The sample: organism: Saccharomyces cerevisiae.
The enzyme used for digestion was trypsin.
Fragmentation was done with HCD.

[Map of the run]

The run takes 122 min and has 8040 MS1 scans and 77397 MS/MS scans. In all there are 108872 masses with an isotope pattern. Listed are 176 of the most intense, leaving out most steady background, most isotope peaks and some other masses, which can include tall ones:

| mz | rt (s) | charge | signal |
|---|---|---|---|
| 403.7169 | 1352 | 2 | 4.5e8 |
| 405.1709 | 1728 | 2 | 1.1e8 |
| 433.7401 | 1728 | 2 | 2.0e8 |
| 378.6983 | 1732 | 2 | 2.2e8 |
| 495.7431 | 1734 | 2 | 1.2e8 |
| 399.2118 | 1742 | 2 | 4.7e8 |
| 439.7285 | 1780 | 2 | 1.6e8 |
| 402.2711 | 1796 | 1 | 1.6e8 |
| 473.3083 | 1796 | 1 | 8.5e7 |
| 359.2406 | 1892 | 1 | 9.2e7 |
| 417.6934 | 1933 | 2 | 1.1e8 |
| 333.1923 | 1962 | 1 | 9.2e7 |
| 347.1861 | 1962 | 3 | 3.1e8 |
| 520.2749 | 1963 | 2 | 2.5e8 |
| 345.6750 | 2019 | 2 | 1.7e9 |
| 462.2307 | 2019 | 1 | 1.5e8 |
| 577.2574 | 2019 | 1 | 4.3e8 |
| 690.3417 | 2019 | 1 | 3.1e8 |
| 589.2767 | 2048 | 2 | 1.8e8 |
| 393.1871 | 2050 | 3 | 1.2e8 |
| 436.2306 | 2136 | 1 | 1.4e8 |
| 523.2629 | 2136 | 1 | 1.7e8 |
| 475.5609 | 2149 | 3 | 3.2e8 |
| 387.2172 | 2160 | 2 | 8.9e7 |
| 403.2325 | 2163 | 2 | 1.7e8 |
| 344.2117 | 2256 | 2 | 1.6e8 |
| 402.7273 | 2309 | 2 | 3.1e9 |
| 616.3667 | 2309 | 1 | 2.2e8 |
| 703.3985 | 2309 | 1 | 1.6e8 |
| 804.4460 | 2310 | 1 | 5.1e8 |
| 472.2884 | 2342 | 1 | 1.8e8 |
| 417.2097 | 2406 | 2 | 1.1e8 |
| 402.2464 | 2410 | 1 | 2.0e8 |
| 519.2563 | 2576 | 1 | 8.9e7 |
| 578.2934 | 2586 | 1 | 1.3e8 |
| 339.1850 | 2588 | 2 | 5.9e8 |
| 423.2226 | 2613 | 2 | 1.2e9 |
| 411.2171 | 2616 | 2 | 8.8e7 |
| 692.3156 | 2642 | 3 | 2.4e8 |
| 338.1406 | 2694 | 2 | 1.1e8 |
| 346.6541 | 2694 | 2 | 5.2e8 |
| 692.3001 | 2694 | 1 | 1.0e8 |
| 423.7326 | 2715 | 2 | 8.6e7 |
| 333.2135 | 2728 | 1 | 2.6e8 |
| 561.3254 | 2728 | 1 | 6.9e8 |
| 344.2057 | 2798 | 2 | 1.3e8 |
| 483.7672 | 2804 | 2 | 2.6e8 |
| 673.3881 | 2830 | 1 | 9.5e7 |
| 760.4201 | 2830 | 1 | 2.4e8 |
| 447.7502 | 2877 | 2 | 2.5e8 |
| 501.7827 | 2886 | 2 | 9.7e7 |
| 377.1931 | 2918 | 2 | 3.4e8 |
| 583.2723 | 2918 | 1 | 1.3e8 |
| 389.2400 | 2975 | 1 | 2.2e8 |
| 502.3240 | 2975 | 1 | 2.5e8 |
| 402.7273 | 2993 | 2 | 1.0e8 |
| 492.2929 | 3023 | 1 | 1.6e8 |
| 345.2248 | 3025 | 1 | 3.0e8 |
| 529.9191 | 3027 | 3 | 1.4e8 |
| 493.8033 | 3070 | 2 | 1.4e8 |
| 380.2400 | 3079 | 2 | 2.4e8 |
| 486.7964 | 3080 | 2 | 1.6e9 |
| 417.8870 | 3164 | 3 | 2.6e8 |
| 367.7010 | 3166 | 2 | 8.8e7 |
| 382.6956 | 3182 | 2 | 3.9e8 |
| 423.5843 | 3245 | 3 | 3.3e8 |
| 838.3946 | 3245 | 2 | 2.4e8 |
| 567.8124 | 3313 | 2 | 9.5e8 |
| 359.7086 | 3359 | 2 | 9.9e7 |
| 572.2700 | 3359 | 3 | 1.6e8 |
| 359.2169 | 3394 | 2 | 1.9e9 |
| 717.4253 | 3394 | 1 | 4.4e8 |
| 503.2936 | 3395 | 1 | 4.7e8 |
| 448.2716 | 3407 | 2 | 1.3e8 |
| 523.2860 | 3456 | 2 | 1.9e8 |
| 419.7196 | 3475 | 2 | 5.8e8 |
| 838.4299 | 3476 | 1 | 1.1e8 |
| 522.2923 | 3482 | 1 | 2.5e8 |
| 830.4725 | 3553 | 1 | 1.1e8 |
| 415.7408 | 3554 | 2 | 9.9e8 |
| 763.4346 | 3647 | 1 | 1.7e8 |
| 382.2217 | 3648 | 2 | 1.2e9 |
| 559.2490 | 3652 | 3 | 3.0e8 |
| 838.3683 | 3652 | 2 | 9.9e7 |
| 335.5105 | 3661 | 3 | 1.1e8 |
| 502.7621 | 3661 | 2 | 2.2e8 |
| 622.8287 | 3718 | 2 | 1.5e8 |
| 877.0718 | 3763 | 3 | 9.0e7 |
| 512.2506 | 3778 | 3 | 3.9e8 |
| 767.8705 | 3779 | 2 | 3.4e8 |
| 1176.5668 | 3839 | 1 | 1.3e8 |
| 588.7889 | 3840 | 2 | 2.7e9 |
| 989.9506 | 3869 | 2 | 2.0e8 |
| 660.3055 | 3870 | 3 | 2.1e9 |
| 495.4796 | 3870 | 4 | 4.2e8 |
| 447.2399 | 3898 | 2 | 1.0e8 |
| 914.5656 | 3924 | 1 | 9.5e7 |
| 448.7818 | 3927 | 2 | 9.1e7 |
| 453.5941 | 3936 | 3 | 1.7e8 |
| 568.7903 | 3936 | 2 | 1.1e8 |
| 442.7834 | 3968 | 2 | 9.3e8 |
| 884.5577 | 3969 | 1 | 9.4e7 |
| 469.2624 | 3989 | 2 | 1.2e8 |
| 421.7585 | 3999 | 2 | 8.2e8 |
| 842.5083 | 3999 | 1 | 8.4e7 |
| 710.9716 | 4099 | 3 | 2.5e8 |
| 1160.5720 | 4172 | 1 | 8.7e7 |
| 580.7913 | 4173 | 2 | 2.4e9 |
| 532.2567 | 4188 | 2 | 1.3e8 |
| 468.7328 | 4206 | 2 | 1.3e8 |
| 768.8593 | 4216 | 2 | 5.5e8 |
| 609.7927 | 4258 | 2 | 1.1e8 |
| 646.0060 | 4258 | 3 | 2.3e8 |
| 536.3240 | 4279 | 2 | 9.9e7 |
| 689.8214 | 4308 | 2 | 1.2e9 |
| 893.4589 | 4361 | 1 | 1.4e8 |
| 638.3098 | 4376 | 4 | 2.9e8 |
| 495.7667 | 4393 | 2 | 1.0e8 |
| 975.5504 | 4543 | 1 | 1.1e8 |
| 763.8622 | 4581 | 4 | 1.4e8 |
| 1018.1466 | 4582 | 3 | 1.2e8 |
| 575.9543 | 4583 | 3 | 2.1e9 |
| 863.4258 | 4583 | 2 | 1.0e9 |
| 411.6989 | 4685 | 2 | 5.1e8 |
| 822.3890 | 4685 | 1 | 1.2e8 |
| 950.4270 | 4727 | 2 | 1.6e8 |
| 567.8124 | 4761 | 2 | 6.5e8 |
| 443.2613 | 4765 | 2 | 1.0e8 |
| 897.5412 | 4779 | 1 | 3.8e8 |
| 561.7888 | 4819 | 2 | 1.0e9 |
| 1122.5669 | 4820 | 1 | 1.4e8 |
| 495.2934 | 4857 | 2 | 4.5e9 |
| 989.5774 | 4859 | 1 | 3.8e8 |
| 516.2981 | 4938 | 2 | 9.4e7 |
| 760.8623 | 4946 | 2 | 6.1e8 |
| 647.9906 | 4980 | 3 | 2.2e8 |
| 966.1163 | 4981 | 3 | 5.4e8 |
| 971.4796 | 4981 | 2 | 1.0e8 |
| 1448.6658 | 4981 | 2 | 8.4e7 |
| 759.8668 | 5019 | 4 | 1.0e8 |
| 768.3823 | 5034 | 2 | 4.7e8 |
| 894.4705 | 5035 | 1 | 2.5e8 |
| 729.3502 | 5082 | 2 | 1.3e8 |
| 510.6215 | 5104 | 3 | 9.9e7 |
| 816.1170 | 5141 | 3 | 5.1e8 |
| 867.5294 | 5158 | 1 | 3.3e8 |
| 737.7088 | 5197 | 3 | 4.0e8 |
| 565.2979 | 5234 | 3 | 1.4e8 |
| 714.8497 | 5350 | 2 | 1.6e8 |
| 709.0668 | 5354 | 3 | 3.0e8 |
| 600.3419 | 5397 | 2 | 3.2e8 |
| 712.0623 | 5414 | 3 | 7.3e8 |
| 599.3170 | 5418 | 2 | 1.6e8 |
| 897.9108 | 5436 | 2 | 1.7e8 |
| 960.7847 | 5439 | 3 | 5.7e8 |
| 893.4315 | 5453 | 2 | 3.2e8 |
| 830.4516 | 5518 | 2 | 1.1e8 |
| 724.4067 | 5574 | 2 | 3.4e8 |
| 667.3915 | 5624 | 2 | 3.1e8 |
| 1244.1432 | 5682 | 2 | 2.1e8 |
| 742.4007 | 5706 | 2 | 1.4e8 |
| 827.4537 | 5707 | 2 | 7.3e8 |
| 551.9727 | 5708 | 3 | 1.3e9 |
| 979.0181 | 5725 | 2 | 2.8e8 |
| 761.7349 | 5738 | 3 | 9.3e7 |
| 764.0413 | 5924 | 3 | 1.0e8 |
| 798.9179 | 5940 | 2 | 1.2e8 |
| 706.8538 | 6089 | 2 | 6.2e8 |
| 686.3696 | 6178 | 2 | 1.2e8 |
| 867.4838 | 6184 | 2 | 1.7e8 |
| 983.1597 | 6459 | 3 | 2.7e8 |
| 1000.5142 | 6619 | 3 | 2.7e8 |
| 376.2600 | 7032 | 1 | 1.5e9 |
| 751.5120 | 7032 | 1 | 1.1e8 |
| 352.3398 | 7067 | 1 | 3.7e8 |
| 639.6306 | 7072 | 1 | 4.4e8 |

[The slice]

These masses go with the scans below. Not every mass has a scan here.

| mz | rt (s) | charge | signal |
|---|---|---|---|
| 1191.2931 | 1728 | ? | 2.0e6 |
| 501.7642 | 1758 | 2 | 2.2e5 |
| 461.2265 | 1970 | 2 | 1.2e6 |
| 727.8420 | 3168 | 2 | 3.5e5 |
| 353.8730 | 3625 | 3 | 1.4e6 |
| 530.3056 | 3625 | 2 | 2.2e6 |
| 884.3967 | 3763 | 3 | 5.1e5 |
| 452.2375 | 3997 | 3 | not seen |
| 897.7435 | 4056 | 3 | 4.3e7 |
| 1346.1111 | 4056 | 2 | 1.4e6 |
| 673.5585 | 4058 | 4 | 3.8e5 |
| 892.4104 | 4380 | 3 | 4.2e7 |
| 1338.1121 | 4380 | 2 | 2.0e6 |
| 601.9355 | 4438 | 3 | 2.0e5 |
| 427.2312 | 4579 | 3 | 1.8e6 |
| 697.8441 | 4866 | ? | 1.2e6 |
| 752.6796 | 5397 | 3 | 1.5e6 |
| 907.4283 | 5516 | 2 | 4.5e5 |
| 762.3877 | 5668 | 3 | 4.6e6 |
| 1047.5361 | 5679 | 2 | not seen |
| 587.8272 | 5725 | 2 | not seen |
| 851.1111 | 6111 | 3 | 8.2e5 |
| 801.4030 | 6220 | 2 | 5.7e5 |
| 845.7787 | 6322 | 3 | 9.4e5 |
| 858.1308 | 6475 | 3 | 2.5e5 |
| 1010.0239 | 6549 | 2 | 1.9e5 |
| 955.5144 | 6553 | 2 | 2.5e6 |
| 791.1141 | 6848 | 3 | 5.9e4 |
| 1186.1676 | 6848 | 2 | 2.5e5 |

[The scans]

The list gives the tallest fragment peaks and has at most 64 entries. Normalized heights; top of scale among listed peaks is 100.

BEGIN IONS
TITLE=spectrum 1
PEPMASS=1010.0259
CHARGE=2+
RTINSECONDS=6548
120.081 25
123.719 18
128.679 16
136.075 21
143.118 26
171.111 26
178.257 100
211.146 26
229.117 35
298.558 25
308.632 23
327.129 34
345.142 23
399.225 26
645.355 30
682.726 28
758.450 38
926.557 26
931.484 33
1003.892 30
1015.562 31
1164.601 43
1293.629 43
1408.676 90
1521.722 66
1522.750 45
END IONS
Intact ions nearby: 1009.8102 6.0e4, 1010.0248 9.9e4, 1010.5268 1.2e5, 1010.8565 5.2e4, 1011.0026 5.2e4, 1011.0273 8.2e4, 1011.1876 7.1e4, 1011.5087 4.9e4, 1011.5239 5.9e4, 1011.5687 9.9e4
Ranking:
1. GILDVIDEYNELNSGVRI [high, 90%]
Fragment annotation: 1408.68 is y12+; 1164.60 is y10+; 1293.63 is y11+; 758.45 is y7+; 645.36 is y6+; 143.12 is a2+; 171.11 is b2+; 399.23 is b4+; 136.08 is immonium Y

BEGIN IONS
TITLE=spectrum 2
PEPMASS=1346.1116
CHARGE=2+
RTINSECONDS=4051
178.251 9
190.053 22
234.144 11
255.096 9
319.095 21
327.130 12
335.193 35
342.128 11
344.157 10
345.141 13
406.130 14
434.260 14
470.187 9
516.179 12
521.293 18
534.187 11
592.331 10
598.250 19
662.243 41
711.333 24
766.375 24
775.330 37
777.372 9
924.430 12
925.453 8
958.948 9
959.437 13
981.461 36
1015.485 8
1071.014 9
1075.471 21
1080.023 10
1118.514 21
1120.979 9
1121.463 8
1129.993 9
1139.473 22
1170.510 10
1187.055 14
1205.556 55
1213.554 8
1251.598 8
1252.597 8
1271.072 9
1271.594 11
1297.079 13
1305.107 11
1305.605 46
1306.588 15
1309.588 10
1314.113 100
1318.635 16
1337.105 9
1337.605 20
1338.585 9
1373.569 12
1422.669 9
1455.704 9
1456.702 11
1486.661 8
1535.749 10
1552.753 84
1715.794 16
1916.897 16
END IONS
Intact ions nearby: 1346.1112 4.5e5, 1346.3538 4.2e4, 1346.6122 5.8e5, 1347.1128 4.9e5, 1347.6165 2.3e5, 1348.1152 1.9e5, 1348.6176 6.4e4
Ranking:
1. [+42.0106]-M[+15.9949]ESQQLSNYPHISHGSAC[+71.0371]ASVTSK [high, 90%]
Fragment annotation: 1314.11 is precursor-CH4SO++; 1552.75 is y15+; 1205.56 is y12+; 662.24 is b5+; 775.33 is b6+; 981.46 is y10+; 335.19 is y3+; 766.38 is y7+; 711.33 is b6-CH4SO+; 1139.47 is b9+; 190.05 is b1+; 1075.47 is b9-CH4SO+; 319.10 is b2+; 1118.51 is y11+; 1337.61 is precursor-NH3++; 521.29 is y5+; 1916.90 is y18+; 1715.79 is y16+; 1318.64 is y13+; 406.13 is b3+; 434.26 is y4+; 1187.06 is y22++; 345.14 is int. ESQ; 924.43 is y9+; 327.13 is int. ESQ-H2O; 516.18 is b4-H2O+; 1373.57 is b11+; 234.14 is y2+; 1456.70 is y14+ 13C; 534.19 is b4+; 342.13 is b3-CH4SO+; 1535.75 is y15-NH3+; 1170.51 is b21-NH3++; 592.33 is y6+; 344.16 is int. SQQ; 1120.98 is b20-NH3++; 1455.70 is y14+; 958.95 is y18++; 470.19 is b4-CH4SO+; 1071.01 is y20-NH3++; 1422.67 is b12-CH4SO+; 255.10 is b2-CH4SO+; 1337.11 is precursor-H2O++; 1251.60 is y23++; 1486.66 is b12+; 1121.46 is b9-H2O+; 1015.49 is y19++

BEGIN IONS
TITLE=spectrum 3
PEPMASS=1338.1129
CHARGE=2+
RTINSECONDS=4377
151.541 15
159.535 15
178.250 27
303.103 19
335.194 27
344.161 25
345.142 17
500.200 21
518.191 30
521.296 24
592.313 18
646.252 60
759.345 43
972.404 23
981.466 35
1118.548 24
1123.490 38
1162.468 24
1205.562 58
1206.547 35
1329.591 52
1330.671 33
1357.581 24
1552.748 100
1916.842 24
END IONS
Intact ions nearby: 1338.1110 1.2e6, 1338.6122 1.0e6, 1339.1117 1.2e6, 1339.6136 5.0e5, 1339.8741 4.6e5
Compared with scan 2, the neutral mass is about 16.00 Da lighter. Shared peaks include scan 2's y3+, y5+, y10+, y12+ and y15+. Shifted by that mass: scan 2's b2+ to 303.10, b4+ to 518.19, b5+ to 646.25, b6+ to 759.35, b9+ to 1123.49.
Ranking:
1. [+42.0106]-MESQQLSNYPHISHGSAC[+71.0371]ASVTSK [high, 90%]
Fragment annotation: 1552.75 is y15+; 646.25 is b5+; 1205.56 is y12+; 1329.59 is precursor-NH3++; 759.35 is b6+; 1123.49 is b9+; 981.47 is y10+; 518.19 is b4+; 335.19 is y3+; 344.16 is int. SQQ; 1118.55 is y11+; 1357.58 is b11+; 521.30 is y5+; 303.10 is b2+; 345.14 is int. ESQ

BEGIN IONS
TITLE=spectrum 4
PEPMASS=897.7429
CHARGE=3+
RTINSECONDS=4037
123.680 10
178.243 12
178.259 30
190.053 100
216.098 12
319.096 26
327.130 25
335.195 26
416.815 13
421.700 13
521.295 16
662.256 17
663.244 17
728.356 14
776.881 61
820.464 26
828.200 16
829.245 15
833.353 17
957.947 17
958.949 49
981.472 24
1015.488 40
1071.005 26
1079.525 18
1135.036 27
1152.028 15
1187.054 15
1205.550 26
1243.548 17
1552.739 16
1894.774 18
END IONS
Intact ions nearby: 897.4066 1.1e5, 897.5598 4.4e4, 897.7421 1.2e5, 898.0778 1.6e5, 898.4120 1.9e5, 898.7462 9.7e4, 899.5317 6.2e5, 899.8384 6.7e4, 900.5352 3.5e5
The same neutral mass as scan 2, at another charge and at about the same time. Shared peaks include scan 2's y3+, y5+, y10+, y12+, y15+, y18++, y19++ and y22++.
Ranking:
1. [+42.0106]-M[+15.9949]ESQQLSNYPHISHGSAC[+71.0371]ASVTSK [high, 90%]
Fragment annotation: 190.05 is b1+; 776.88 is y15++; 958.95 is y18++; 1015.49 is y19++; 1135.04 is y21-NH3++; 335.20 is y3+; 1071.01 is y20-NH3++; 319.10 is b2+; 1205.55 is y12+; 981.47 is y10+; 1079.53 is y20++; 662.26 is b5+; 1552.74 is y15+; 521.30 is y5+; 1187.05 is y22++; 728.36 is y14++; 216.10 is int. SQ

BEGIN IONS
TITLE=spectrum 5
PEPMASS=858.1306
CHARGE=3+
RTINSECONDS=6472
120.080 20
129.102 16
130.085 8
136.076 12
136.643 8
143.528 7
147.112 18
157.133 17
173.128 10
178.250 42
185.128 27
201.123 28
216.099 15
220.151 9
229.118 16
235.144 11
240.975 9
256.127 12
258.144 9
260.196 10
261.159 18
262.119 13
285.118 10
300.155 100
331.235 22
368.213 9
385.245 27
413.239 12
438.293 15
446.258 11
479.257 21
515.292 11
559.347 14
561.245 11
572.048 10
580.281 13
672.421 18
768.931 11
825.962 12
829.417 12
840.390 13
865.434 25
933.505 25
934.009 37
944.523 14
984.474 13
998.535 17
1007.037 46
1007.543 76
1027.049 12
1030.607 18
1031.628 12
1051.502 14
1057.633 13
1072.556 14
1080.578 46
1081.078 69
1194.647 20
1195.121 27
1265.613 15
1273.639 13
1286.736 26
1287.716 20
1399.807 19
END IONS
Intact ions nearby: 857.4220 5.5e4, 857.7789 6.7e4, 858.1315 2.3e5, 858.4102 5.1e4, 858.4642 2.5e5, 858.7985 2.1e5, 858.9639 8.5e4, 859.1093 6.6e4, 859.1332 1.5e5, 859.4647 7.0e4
Ranking:
1. IADLFFSQNHIQQGTSLLLDALK [very high, 99%]
Fragment annotation: 300.16 is b3+; 1007.54 is y18++ 13C; 1081.08 is y19++ 13C; 1080.58 is y19++; 1007.04 is y18++; 934.01 is y17++ 13C; 201.12 is int. SL; 385.25 is a4+; 185.13 is b2+; 1286.74 is y12+; 933.51 is y17++; 331.24 is y3+; 120.08 is immonium F; 1194.65 is y21++; 1399.81 is y13+; 261.16 is int. LF; 672.42 is y6+; 1030.61 is y10+; 147.11 is y1+; 157.13 is a2+; 998.54 is b18-H2O++; 229.12 is int. DL; 129.10 is y1-H2O+; 216.10 is int. SQ; 559.35 is y5+; 825.96 is y15++; 413.24 is b4+; 768.93 is y14++; 446.26 is y4+; 173.13 is int. SL-CO; 260.20 is y2+; 130.09 is y1-NH3+

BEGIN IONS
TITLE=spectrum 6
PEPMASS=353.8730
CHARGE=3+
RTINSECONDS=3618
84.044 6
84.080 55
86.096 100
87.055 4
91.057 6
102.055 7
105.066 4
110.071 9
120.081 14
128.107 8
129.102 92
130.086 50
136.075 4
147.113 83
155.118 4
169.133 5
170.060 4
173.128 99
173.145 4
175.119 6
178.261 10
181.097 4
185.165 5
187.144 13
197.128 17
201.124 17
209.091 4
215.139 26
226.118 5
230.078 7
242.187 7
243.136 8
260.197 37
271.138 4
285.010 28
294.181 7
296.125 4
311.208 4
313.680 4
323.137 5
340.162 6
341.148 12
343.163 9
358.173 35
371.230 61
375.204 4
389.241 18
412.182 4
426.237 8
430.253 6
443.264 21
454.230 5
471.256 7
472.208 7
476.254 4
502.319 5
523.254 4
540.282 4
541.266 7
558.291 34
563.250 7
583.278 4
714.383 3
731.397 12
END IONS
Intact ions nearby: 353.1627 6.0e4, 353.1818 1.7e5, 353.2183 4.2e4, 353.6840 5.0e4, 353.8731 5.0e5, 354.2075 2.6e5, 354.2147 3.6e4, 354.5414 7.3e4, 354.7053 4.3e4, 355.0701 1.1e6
Ranking:
1. SIKNDIEIK [very high, 99%]
Fragment annotation: 86.10 is immonium L/I; 173.13 is a2+; 129.10 is y1-H2O+; 147.11 is y1+; 371.23 is y3-H2O+; 84.08 is immonium K-NH3; 130.09 is y1-NH3+; 260.20 is y2+; 358.17 is int. KND; 558.29 is b5+; 215.14 is int. IE-CO; 443.26 is b4+; 389.24 is y3+; 201.12 is b2+; 731.40 is y6+; 343.16 is int. NDI; 243.14 is int. IE; 426.24 is b4-NH3+; 471.26 is int. IKND; 472.21 is int. NDIE; 541.27 is b5-NH3+; 242.19 is y2-H2O+; 230.08 is int. ND; 102.06 is immonium E; 430.25 is y7++; 84.04 is immonium E-H2O; 502.32 is y4+; 87.06 is immonium N; 540.28 is b5-H2O+; 271.14 is b5-NH3++; 311.21 is b3-H2O+

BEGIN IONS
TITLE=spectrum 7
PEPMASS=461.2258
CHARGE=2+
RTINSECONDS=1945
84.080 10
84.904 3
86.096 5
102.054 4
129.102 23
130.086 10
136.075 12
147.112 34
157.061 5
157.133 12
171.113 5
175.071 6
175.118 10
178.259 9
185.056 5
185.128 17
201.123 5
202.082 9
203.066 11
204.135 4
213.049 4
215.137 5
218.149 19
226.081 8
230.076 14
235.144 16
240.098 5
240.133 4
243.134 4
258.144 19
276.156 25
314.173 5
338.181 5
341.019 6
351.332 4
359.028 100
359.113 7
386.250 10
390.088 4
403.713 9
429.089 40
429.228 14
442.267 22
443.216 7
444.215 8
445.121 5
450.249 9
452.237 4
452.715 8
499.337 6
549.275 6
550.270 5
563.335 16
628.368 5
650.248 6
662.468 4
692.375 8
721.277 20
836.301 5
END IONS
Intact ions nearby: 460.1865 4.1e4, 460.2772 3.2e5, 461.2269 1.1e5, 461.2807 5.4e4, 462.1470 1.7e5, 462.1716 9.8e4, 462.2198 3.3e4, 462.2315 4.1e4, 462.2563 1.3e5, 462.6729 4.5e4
Ranking:
1. DNEIM[Oxidation]KR [very high, 99%]
Fragment annotation: 563.34 is y4+; 429.23 is precursor-CH4SO++; 230.08 is b2+; 175.12 is y1+; 386.25 is y3-CH4SO+; 84.08 is immonium K-NH3; 450.25 is y3+; 403.71 is y6++; 202.08 is a2+; 452.72 is precursor-NH3++; 692.38 is y5+; 499.34 is y4-CH4SO+; 86.10 is immonium L/I; 338.18 is y5-NH3++; 213.05 is b2-NH3+; 102.05 is immonium E

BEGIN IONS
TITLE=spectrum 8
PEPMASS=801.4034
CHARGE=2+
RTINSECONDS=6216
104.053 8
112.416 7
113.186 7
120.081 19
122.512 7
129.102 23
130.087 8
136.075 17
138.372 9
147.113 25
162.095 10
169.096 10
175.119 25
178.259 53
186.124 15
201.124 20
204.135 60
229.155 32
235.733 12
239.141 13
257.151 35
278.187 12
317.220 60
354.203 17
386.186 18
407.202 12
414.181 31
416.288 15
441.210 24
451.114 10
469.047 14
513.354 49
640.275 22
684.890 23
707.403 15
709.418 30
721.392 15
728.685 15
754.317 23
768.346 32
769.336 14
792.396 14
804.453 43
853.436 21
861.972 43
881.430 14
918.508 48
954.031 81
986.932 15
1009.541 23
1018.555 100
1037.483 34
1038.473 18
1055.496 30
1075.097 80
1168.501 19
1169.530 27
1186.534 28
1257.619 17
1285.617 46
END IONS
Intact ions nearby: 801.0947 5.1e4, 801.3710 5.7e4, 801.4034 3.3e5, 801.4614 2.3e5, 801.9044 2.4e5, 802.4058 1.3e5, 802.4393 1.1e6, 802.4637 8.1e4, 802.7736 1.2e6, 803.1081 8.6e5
Ranking: unknown

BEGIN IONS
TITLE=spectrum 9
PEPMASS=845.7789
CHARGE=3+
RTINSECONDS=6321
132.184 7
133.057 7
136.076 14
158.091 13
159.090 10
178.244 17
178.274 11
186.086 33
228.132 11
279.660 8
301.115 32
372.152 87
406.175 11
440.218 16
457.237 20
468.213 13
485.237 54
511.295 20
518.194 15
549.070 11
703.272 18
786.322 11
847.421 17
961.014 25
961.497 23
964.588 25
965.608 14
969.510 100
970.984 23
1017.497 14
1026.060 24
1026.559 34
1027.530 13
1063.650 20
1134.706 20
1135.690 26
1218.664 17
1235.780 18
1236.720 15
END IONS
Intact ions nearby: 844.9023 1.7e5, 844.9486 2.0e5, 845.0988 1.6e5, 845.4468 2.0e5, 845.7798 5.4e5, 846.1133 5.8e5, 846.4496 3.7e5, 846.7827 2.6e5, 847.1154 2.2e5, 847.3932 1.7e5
Ranking:
1. NADAIIPSMSDNATAVNLIINHIK [high, 90%]
Fragment annotation: 969.51 is y18++; 372.15 is b4+; 485.24 is b5+; 1026.56 is y19++ 13C; 186.09 is b2+; 301.12 is b3+; 964.59 is y8+; 961.01 is y18-NH3++; 1026.06 is y19++; 511.30 is y4+; 1134.71 is y10+; 1063.65 is y9+; 518.19 is int. PSMSD; 158.09 is a2+; 468.21 is b5-NH3+

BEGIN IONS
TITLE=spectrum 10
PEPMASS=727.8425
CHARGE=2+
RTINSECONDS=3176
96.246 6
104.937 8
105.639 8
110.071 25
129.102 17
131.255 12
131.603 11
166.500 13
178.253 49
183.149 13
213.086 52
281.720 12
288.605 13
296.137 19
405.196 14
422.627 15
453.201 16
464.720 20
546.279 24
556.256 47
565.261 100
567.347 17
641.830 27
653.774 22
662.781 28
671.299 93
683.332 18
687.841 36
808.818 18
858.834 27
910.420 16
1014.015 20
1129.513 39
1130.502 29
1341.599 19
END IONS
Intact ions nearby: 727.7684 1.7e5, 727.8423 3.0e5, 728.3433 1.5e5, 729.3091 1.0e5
Ranking: no reliable match

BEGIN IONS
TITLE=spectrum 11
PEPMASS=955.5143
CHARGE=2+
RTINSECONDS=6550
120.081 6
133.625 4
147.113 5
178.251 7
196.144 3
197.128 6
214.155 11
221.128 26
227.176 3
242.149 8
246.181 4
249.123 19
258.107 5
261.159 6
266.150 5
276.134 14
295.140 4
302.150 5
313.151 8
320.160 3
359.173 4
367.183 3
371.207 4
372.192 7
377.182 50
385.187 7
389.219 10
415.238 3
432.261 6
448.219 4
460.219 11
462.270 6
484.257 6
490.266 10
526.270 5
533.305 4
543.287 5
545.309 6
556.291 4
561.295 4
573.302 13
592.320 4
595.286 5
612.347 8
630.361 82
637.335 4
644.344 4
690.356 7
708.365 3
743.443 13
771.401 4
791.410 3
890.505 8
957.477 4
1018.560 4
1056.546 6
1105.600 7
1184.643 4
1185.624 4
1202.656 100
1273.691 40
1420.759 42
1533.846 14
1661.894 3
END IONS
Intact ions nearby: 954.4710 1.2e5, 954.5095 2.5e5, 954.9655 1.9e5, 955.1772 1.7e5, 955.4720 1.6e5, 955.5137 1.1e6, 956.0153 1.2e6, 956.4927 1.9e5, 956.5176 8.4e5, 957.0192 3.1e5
Ranking:
1. TFQIFAPSQFLPTWVK [low, 50%]
2. TFQLFAPSQFLPTWVK [low, 50%]
I/L variants: identical fragment masses.
Fragment annotation for the first candidate: 1202.66 is y10+; 630.36 is y5+; 377.18 is b3+; 1420.76 is y12+; 1273.69 is y11+; 221.13 is a2+; 249.12 is b2+; 276.13 is int. FQ; 1533.85 is y13+; 743.44 is y6+; 573.30 is int. PSQFL; 214.16 is int. QI-CO; 460.22 is int. PSQF; 490.27 is b4+; 389.22 is int. FQI; 242.15 is int. QI; 890.51 is y7+; 612.35 is y5-H2O+; 313.15 is int. PSQ; 385.19 is int. PTW; 690.36 is b6-H2O+; 1105.60 is y9+; 484.26 is int. PTWV; 432.26 is y3+; 462.27 is a4+; 120.08 is immonium F; 261.16 is int. IF; 147.11 is y1+; 359.17 is b3-H2O+; 295.14 is int. PSQ-H2O; 533.31 is y4+; 1018.56 is y8+; 637.34 is b5+; 1184.64 is y10-H2O+; 246.18 is y2+; 1185.62 is y10-NH3+; 708.37 is b6+; 415.24 is y3-NH3+; 1661.89 is y14+

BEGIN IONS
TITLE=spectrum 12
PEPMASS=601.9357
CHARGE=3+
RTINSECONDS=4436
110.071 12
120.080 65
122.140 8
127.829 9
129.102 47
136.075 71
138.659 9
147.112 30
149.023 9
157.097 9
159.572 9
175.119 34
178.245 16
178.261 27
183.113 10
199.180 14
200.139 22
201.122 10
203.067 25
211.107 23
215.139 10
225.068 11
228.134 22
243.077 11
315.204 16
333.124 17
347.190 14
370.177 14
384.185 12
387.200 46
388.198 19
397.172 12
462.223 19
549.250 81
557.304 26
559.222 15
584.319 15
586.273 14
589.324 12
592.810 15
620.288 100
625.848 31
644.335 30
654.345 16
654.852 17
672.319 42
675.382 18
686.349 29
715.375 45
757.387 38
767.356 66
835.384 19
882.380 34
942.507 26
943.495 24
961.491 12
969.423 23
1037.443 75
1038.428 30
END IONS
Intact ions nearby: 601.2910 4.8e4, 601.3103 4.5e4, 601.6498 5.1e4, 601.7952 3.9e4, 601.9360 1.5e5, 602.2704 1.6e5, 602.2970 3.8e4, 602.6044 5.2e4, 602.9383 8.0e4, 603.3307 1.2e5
Ranking:
1. AKLDDEYSDFASDAEK [very high, 99%]
Fragment annotation: 620.29 is y6+; 549.25 is y5+; 1037.44 is b9+; 136.08 is immonium Y; 767.36 is y7+; 120.08 is immonium F; 129.10 is y1-H2O+; 672.32 is b6+; 882.38 is y8+; 147.11 is y1+; 203.07 is int. SD; 969.42 is y9+; 200.14 is b2+; 462.22 is y4+; 835.38 is b7+; 347.19 is y3+; 384.19 is y7++; 183.11 is b2-NH3+

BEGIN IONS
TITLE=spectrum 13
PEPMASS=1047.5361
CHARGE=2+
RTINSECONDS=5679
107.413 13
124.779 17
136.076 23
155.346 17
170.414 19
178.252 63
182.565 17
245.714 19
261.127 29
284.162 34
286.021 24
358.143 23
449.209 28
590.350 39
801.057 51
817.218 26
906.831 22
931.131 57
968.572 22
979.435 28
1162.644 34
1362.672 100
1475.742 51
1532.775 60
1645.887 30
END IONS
Ranking:
1. TSIM[Oxidation]LGLGETDEQITQTLK [high, 90%]
Fragment annotation: 1362.67 is y12+; 1532.78 is y14+; 1475.74 is y13+; 590.35 is y5+; 284.16 is b3-H2O+; 1645.89 is y15+; 261.13 is int. IM[Oxidation]; 449.21 is b4+

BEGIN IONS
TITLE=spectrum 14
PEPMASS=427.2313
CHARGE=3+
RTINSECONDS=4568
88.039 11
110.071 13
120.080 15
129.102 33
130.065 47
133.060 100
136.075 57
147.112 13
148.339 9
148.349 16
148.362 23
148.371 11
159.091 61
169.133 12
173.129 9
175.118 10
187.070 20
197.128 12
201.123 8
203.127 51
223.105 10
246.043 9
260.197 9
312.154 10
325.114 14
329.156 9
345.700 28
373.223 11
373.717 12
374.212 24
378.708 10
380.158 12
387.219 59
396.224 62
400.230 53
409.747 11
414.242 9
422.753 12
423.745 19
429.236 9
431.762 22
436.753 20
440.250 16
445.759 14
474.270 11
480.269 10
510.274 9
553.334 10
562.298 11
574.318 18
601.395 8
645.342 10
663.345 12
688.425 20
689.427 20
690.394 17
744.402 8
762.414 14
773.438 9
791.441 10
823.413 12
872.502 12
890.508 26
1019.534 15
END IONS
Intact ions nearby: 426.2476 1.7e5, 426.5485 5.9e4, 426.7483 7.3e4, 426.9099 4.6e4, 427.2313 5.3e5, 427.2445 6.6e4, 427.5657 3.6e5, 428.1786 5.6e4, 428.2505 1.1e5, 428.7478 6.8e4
Ranking:
1. KPVDLHTVWAN [very high, 99%]
Fragment annotation: 133.06 is y1+; 396.22 is b7++; 159.09 is immonium W; 387.22 is b7-H2O++; 345.70 is b6++; 890.51 is b8+; 187.07 is y2-NH3+; 436.75 is b8-H2O++; 574.32 is b10++; 690.39 is b6+; 440.25 is b4+; 445.76 is b8++; 110.07 is immonium H; 823.41 is y7-NH3+; 663.35 is int. PVDLHT; 197.13 is int. PV; 872.50 is b8-H2O+; 169.13 is int. PV-CO; 88.04 is immonium D; 562.30 is int. PVDLH; 312.15 is int. PVD; 791.44 is b7+; 553.33 is b5+; 173.13 is int. TV-CO; 201.12 is int. TV

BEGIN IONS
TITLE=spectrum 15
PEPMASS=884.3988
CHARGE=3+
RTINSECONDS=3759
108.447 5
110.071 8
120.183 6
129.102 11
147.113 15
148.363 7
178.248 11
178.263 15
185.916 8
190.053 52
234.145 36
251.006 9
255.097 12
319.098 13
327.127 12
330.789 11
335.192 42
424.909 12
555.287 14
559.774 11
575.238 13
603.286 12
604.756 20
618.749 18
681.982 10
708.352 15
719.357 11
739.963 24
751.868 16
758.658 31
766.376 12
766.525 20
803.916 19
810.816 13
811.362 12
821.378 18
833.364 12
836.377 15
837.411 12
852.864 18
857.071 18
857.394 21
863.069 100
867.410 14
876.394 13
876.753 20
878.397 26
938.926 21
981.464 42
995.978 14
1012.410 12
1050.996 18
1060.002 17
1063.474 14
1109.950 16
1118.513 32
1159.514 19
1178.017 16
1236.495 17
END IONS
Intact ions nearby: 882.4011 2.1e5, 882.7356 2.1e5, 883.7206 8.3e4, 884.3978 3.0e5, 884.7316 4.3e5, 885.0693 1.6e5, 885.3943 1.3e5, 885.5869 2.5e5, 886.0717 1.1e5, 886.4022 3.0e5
Ranking:
1. M[+15.9949]ESQQLSN[+0.9840]YPHISHGSAC[+71.0371]ASVTSK at M+1 [low, 55%]
2. M[+15.9949]ESQ[+0.9840]QLSNYPHISHGSAC[+71.0371]ASVTSK at M+1 [very low, 15%]
3. M[+15.9949]ESQQ[+0.9840]LSNYPHISHGSAC[+71.0371]ASVTSK at M+1 [very low, 15%]
4. anything else [very low, 15%]
Fragment annotation for the first candidate: 981.46 is y10+; 335.19 is y3+; 234.15 is y2+; 1118.51 is y11+; 878.40 is precursor-NH3+++; 147.11 is y1+; 837.41 is y8+; 766.38 is y7+; 603.29 is y12++; 129.10 is y1-H2O+; 719.36 is y14-H2O++; 110.07 is immonium H

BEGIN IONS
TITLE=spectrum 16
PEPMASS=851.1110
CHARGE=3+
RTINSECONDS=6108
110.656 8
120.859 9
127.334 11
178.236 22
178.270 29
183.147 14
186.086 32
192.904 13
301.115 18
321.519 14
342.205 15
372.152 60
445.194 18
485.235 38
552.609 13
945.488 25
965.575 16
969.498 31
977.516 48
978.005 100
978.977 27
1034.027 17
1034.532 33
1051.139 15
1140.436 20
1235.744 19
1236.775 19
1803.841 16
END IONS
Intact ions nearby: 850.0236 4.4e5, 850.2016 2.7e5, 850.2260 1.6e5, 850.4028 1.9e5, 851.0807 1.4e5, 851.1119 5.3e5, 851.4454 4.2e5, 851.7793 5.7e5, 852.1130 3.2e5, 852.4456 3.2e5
Compared with scan 9, this peptide measures about 16.00 Da heavier. Recurring here: that scan's b2+, b3+, b4+ and b5+. Shifted by that mass, divided by the ion's charge: scan 9's y18++ to 977.52.
Ranking:
1. NADAIIPSM[Oxidation]SDNATAVNLIINHIK [high, 90%]
Fragment annotation: 372.15 is b4+; 977.52 is y18++; 485.24 is b5+; 186.09 is b2+; 1235.74 is y11+; 301.12 is b3+

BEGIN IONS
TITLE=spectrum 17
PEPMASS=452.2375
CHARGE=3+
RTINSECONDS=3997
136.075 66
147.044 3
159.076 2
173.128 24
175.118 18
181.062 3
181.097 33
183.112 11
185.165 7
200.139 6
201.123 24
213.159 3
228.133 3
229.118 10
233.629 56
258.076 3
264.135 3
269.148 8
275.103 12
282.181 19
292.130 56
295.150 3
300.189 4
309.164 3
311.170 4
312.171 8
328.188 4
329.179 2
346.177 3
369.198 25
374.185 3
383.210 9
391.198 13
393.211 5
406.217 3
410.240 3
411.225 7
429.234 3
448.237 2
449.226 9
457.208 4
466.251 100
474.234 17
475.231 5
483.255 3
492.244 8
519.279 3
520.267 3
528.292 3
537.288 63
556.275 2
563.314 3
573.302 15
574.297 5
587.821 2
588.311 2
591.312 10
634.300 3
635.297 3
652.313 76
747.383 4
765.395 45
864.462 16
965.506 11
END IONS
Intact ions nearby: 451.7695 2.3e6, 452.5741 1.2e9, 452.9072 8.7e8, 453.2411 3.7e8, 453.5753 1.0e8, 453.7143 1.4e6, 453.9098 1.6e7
Ranking:
1. KMQSIIYEANR at M+2 [low, 40%]
2. anything else [low, 60%]
Fragment annotation: 652.31 is y5+; 136.08 is immonium Y; 765.40 is y6+; 175.12 is y1+; 864.46 is b7+; 965.51 is y8+; 229.12 is b4-H2O++; 475.23 is b4+; 311.17 is int. QSI-H2O; 747.38 is y6-H2O+; 519.28 is int. IIYE; 483.26 is y8++; 634.30 is y5-H2O+; 588.31 is b5+; 329.18 is int. QSI

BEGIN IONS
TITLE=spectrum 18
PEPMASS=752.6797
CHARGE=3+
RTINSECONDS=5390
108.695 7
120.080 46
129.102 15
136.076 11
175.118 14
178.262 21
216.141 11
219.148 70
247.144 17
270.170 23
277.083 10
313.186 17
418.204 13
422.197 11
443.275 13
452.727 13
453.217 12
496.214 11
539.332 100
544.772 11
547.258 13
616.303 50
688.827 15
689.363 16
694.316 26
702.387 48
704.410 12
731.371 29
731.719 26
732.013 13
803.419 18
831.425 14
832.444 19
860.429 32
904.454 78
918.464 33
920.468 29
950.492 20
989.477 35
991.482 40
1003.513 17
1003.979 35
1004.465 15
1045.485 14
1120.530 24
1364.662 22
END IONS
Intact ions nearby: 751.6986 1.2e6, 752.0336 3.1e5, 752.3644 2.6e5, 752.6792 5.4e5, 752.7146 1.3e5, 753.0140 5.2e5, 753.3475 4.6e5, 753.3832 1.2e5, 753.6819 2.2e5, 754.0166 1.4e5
Ranking:
1. RGSDLSPFEM[Oxidation]ESPLFEENR [very high, 99%]
Fragment annotation: 904.45 is y7+; 616.30 is b6+; 120.08 is immonium F; 991.48 is y8+; 989.48 is b9+; 860.43 is b8+; 694.32 is y5+; 1120.53 is y9+; 175.12 is y1+; 418.20 is y3+; 547.26 is y4+; 452.73 is y7++; 422.20 is b8-NH3++

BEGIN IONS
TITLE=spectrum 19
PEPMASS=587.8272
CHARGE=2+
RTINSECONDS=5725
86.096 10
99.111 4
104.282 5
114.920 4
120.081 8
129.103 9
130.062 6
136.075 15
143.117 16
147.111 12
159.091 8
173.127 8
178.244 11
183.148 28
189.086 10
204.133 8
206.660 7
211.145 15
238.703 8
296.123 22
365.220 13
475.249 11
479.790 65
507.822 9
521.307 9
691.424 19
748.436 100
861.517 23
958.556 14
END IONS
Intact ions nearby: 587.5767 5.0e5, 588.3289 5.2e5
Ranking:
1. ESPLGGLGVFAK [very high, 99%]
Fragment annotation: 748.44 is y8+; 479.79 is y10++; 183.15 is int. PL-CO; 861.52 is y9+; 296.12 is b3-H2O+; 691.42 is y7+; 211.15 is int. PL; 958.56 is y10+; 365.22 is y3+; 147.11 is y1+; 189.09 is a2+; 86.10 is immonium L/I; 521.31 is y5+; 129.10 is y1-H2O+; 120.08 is immonium F

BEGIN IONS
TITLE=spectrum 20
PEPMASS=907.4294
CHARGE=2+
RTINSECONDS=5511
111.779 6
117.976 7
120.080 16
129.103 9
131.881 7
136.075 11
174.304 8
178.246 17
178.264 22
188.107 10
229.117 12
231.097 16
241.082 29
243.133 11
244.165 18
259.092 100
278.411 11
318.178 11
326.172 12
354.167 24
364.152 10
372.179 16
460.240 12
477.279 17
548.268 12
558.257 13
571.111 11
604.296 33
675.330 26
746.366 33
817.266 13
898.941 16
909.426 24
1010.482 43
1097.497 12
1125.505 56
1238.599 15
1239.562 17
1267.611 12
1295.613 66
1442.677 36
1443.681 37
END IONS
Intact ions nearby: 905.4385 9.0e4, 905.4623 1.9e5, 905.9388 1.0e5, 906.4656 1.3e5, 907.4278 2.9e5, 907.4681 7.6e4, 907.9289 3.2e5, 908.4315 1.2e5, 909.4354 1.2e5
Ranking:
1. EEIFGLDTYAAGSTS[Formyl]PK [low, 60%]
2. EEIFGLDTYAAGST[Formyl]SPK [very low, 30%]
3. anything else [very low, 10%]
The doubt is over which residue is modified.
Fragment annotation for the first candidate: 259.09 is b2+; 1295.61 is y13+; 1125.51 is y11+; 1010.48 is y10+; 1443.68 is y14+ 13C; 1442.68 is y14+; 604.30 is y6+; 746.37 is y8+; 241.08 is b2-H2O+; 675.33 is y7+; 354.17 is b3-H2O+; 909.43 is y9+; 244.17 is y2+; 231.10 is a2+; 120.08 is immonium F; 372.18 is b3+; 1238.60 is y12+; 558.26 is b5-H2O+; 229.12 is int. LD; 460.24 is y4+; 136.08 is immonium Y; 243.13 is int. EI; 129.10 is y1-H2O+

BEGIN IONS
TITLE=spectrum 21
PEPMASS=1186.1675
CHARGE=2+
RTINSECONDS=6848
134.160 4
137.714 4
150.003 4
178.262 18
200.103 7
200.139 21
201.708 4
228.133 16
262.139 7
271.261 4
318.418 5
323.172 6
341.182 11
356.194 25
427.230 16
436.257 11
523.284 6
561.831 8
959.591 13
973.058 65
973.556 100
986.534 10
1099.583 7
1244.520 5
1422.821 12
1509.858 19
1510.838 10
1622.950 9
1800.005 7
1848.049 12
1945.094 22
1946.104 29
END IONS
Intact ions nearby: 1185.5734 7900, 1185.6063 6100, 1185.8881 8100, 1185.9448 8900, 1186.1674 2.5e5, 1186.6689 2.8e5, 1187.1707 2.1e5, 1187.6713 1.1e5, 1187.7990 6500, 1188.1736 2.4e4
Ranking:
1. NIQAPPGAISPILLYFSTLLDK [high, 90%]
Fragment annotation: 973.56 is y18++ 13C; 973.06 is y18++; 1946.10 is y18+ 13C; 356.19 is b3+; 1945.09 is y18+; 200.14 is a2+; 1509.86 is y13+; 427.23 is b4+; 228.13 is b2+; 1848.05 is y17+; 1422.82 is y12+; 436.26 is int. PPGAI; 986.53 is y8+; 1622.95 is y14+; 200.10 is int. QA; 1099.58 is y9+; 262.14 is y2+; 323.17 is int. APPG; 523.28 is int. PPGAIS

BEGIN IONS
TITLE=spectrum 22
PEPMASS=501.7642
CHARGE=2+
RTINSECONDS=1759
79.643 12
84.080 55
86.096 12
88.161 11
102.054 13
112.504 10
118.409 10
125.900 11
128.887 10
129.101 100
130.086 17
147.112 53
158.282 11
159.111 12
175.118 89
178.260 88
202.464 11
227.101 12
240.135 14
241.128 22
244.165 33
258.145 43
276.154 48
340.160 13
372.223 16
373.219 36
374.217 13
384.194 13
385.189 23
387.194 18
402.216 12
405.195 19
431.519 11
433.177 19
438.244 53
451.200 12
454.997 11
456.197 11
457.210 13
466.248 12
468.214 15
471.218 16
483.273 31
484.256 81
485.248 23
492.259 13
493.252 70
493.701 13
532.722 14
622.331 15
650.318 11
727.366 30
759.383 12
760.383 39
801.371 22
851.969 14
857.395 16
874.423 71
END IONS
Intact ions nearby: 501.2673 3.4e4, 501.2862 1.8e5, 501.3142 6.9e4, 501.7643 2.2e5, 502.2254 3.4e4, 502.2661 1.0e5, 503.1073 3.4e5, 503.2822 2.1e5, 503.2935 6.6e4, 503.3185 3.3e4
Ranking:
1. KNNQIEEK [very high, 99%]
Fragment annotation: 129.10 is y1-H2O+; 874.42 is y7+; 493.25 is precursor-NH3++; 84.08 is immonium K-NH3; 147.11 is y1+; 276.15 is y2+; 258.15 is y2-H2O+; 760.38 is y6+; 727.37 is b6+; 485.25 is b4+; 405.20 is y3+; 387.19 is y3-H2O+; 130.09 is y1-NH3+; 857.40 is y7-NH3+; 468.21 is b4-NH3+; 102.05 is immonium E; 340.16 is b3-NH3+; 86.10 is immonium L/I

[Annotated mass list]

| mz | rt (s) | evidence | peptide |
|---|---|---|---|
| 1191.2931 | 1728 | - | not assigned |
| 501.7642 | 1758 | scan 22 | KNNQIEEK |
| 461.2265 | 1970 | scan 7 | DNEIM[Oxidation]KR |
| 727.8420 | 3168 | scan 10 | not assigned |
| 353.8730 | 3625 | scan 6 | SIKNDIEIK |
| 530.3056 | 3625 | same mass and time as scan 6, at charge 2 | SIKNDIEIK |
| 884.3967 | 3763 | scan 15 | M[+15.9949]ESQQLSN[+0.9840]YPHISHGSAC[+71.0371]ASVTSK at M+1 (uncertain) |
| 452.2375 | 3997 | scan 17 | KMQSIIYEANR at M+2 (only a guess) |
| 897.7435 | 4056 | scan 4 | [+42.0106]-M[+15.9949]ESQQLSNYPHISHGSAC[+71.0371]ASVTSK |
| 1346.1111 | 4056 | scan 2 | [+42.0106]-M[+15.9949]ESQQLSNYPHISHGSAC[+71.0371]ASVTSK |
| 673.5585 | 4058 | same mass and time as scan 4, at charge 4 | [+42.0106]-M[+15.9949]ESQQLSNYPHISHGSAC[+71.0371]ASVTSK |
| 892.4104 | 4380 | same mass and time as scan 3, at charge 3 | [+42.0106]-MESQQLSNYPHISHGSAC[+71.0371]ASVTSK |
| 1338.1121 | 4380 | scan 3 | [+42.0106]-MESQQLSNYPHISHGSAC[+71.0371]ASVTSK |
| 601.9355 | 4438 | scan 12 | AKLDDEYSDFASDAEK |
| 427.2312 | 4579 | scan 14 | KPVDLHTVWAN |
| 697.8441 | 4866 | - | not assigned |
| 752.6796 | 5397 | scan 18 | RGSDLSPFEM[Oxidation]ESPLFEENR |
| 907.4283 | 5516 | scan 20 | EEIFGLDTYAAGSTS[Formyl]PK (site uncertain) |
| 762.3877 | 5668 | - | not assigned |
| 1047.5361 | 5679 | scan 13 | TSIM[Oxidation]LGLGETDEQITQTLK |
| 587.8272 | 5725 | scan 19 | ESPLGGLGVFAK |
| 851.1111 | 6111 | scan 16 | NADAIIPSM[Oxidation]SDNATAVNLIINHIK |
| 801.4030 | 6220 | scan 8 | not assigned |
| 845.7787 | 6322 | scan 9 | NADAIIPSMSDNATAVNLIINHIK |
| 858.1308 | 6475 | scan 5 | IADLFFSQNHIQQGTSLLLDALK |
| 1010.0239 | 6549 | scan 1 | GILDVIDEYNELNSGVRI |
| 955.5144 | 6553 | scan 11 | TFQIFAPSQFLPTWVK (I or L uncertain) |
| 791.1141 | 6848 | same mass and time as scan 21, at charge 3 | NIQAPPGAISPILLYFSTLLDK |
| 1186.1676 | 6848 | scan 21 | NIQAPPGAISPILLYFSTLLDK |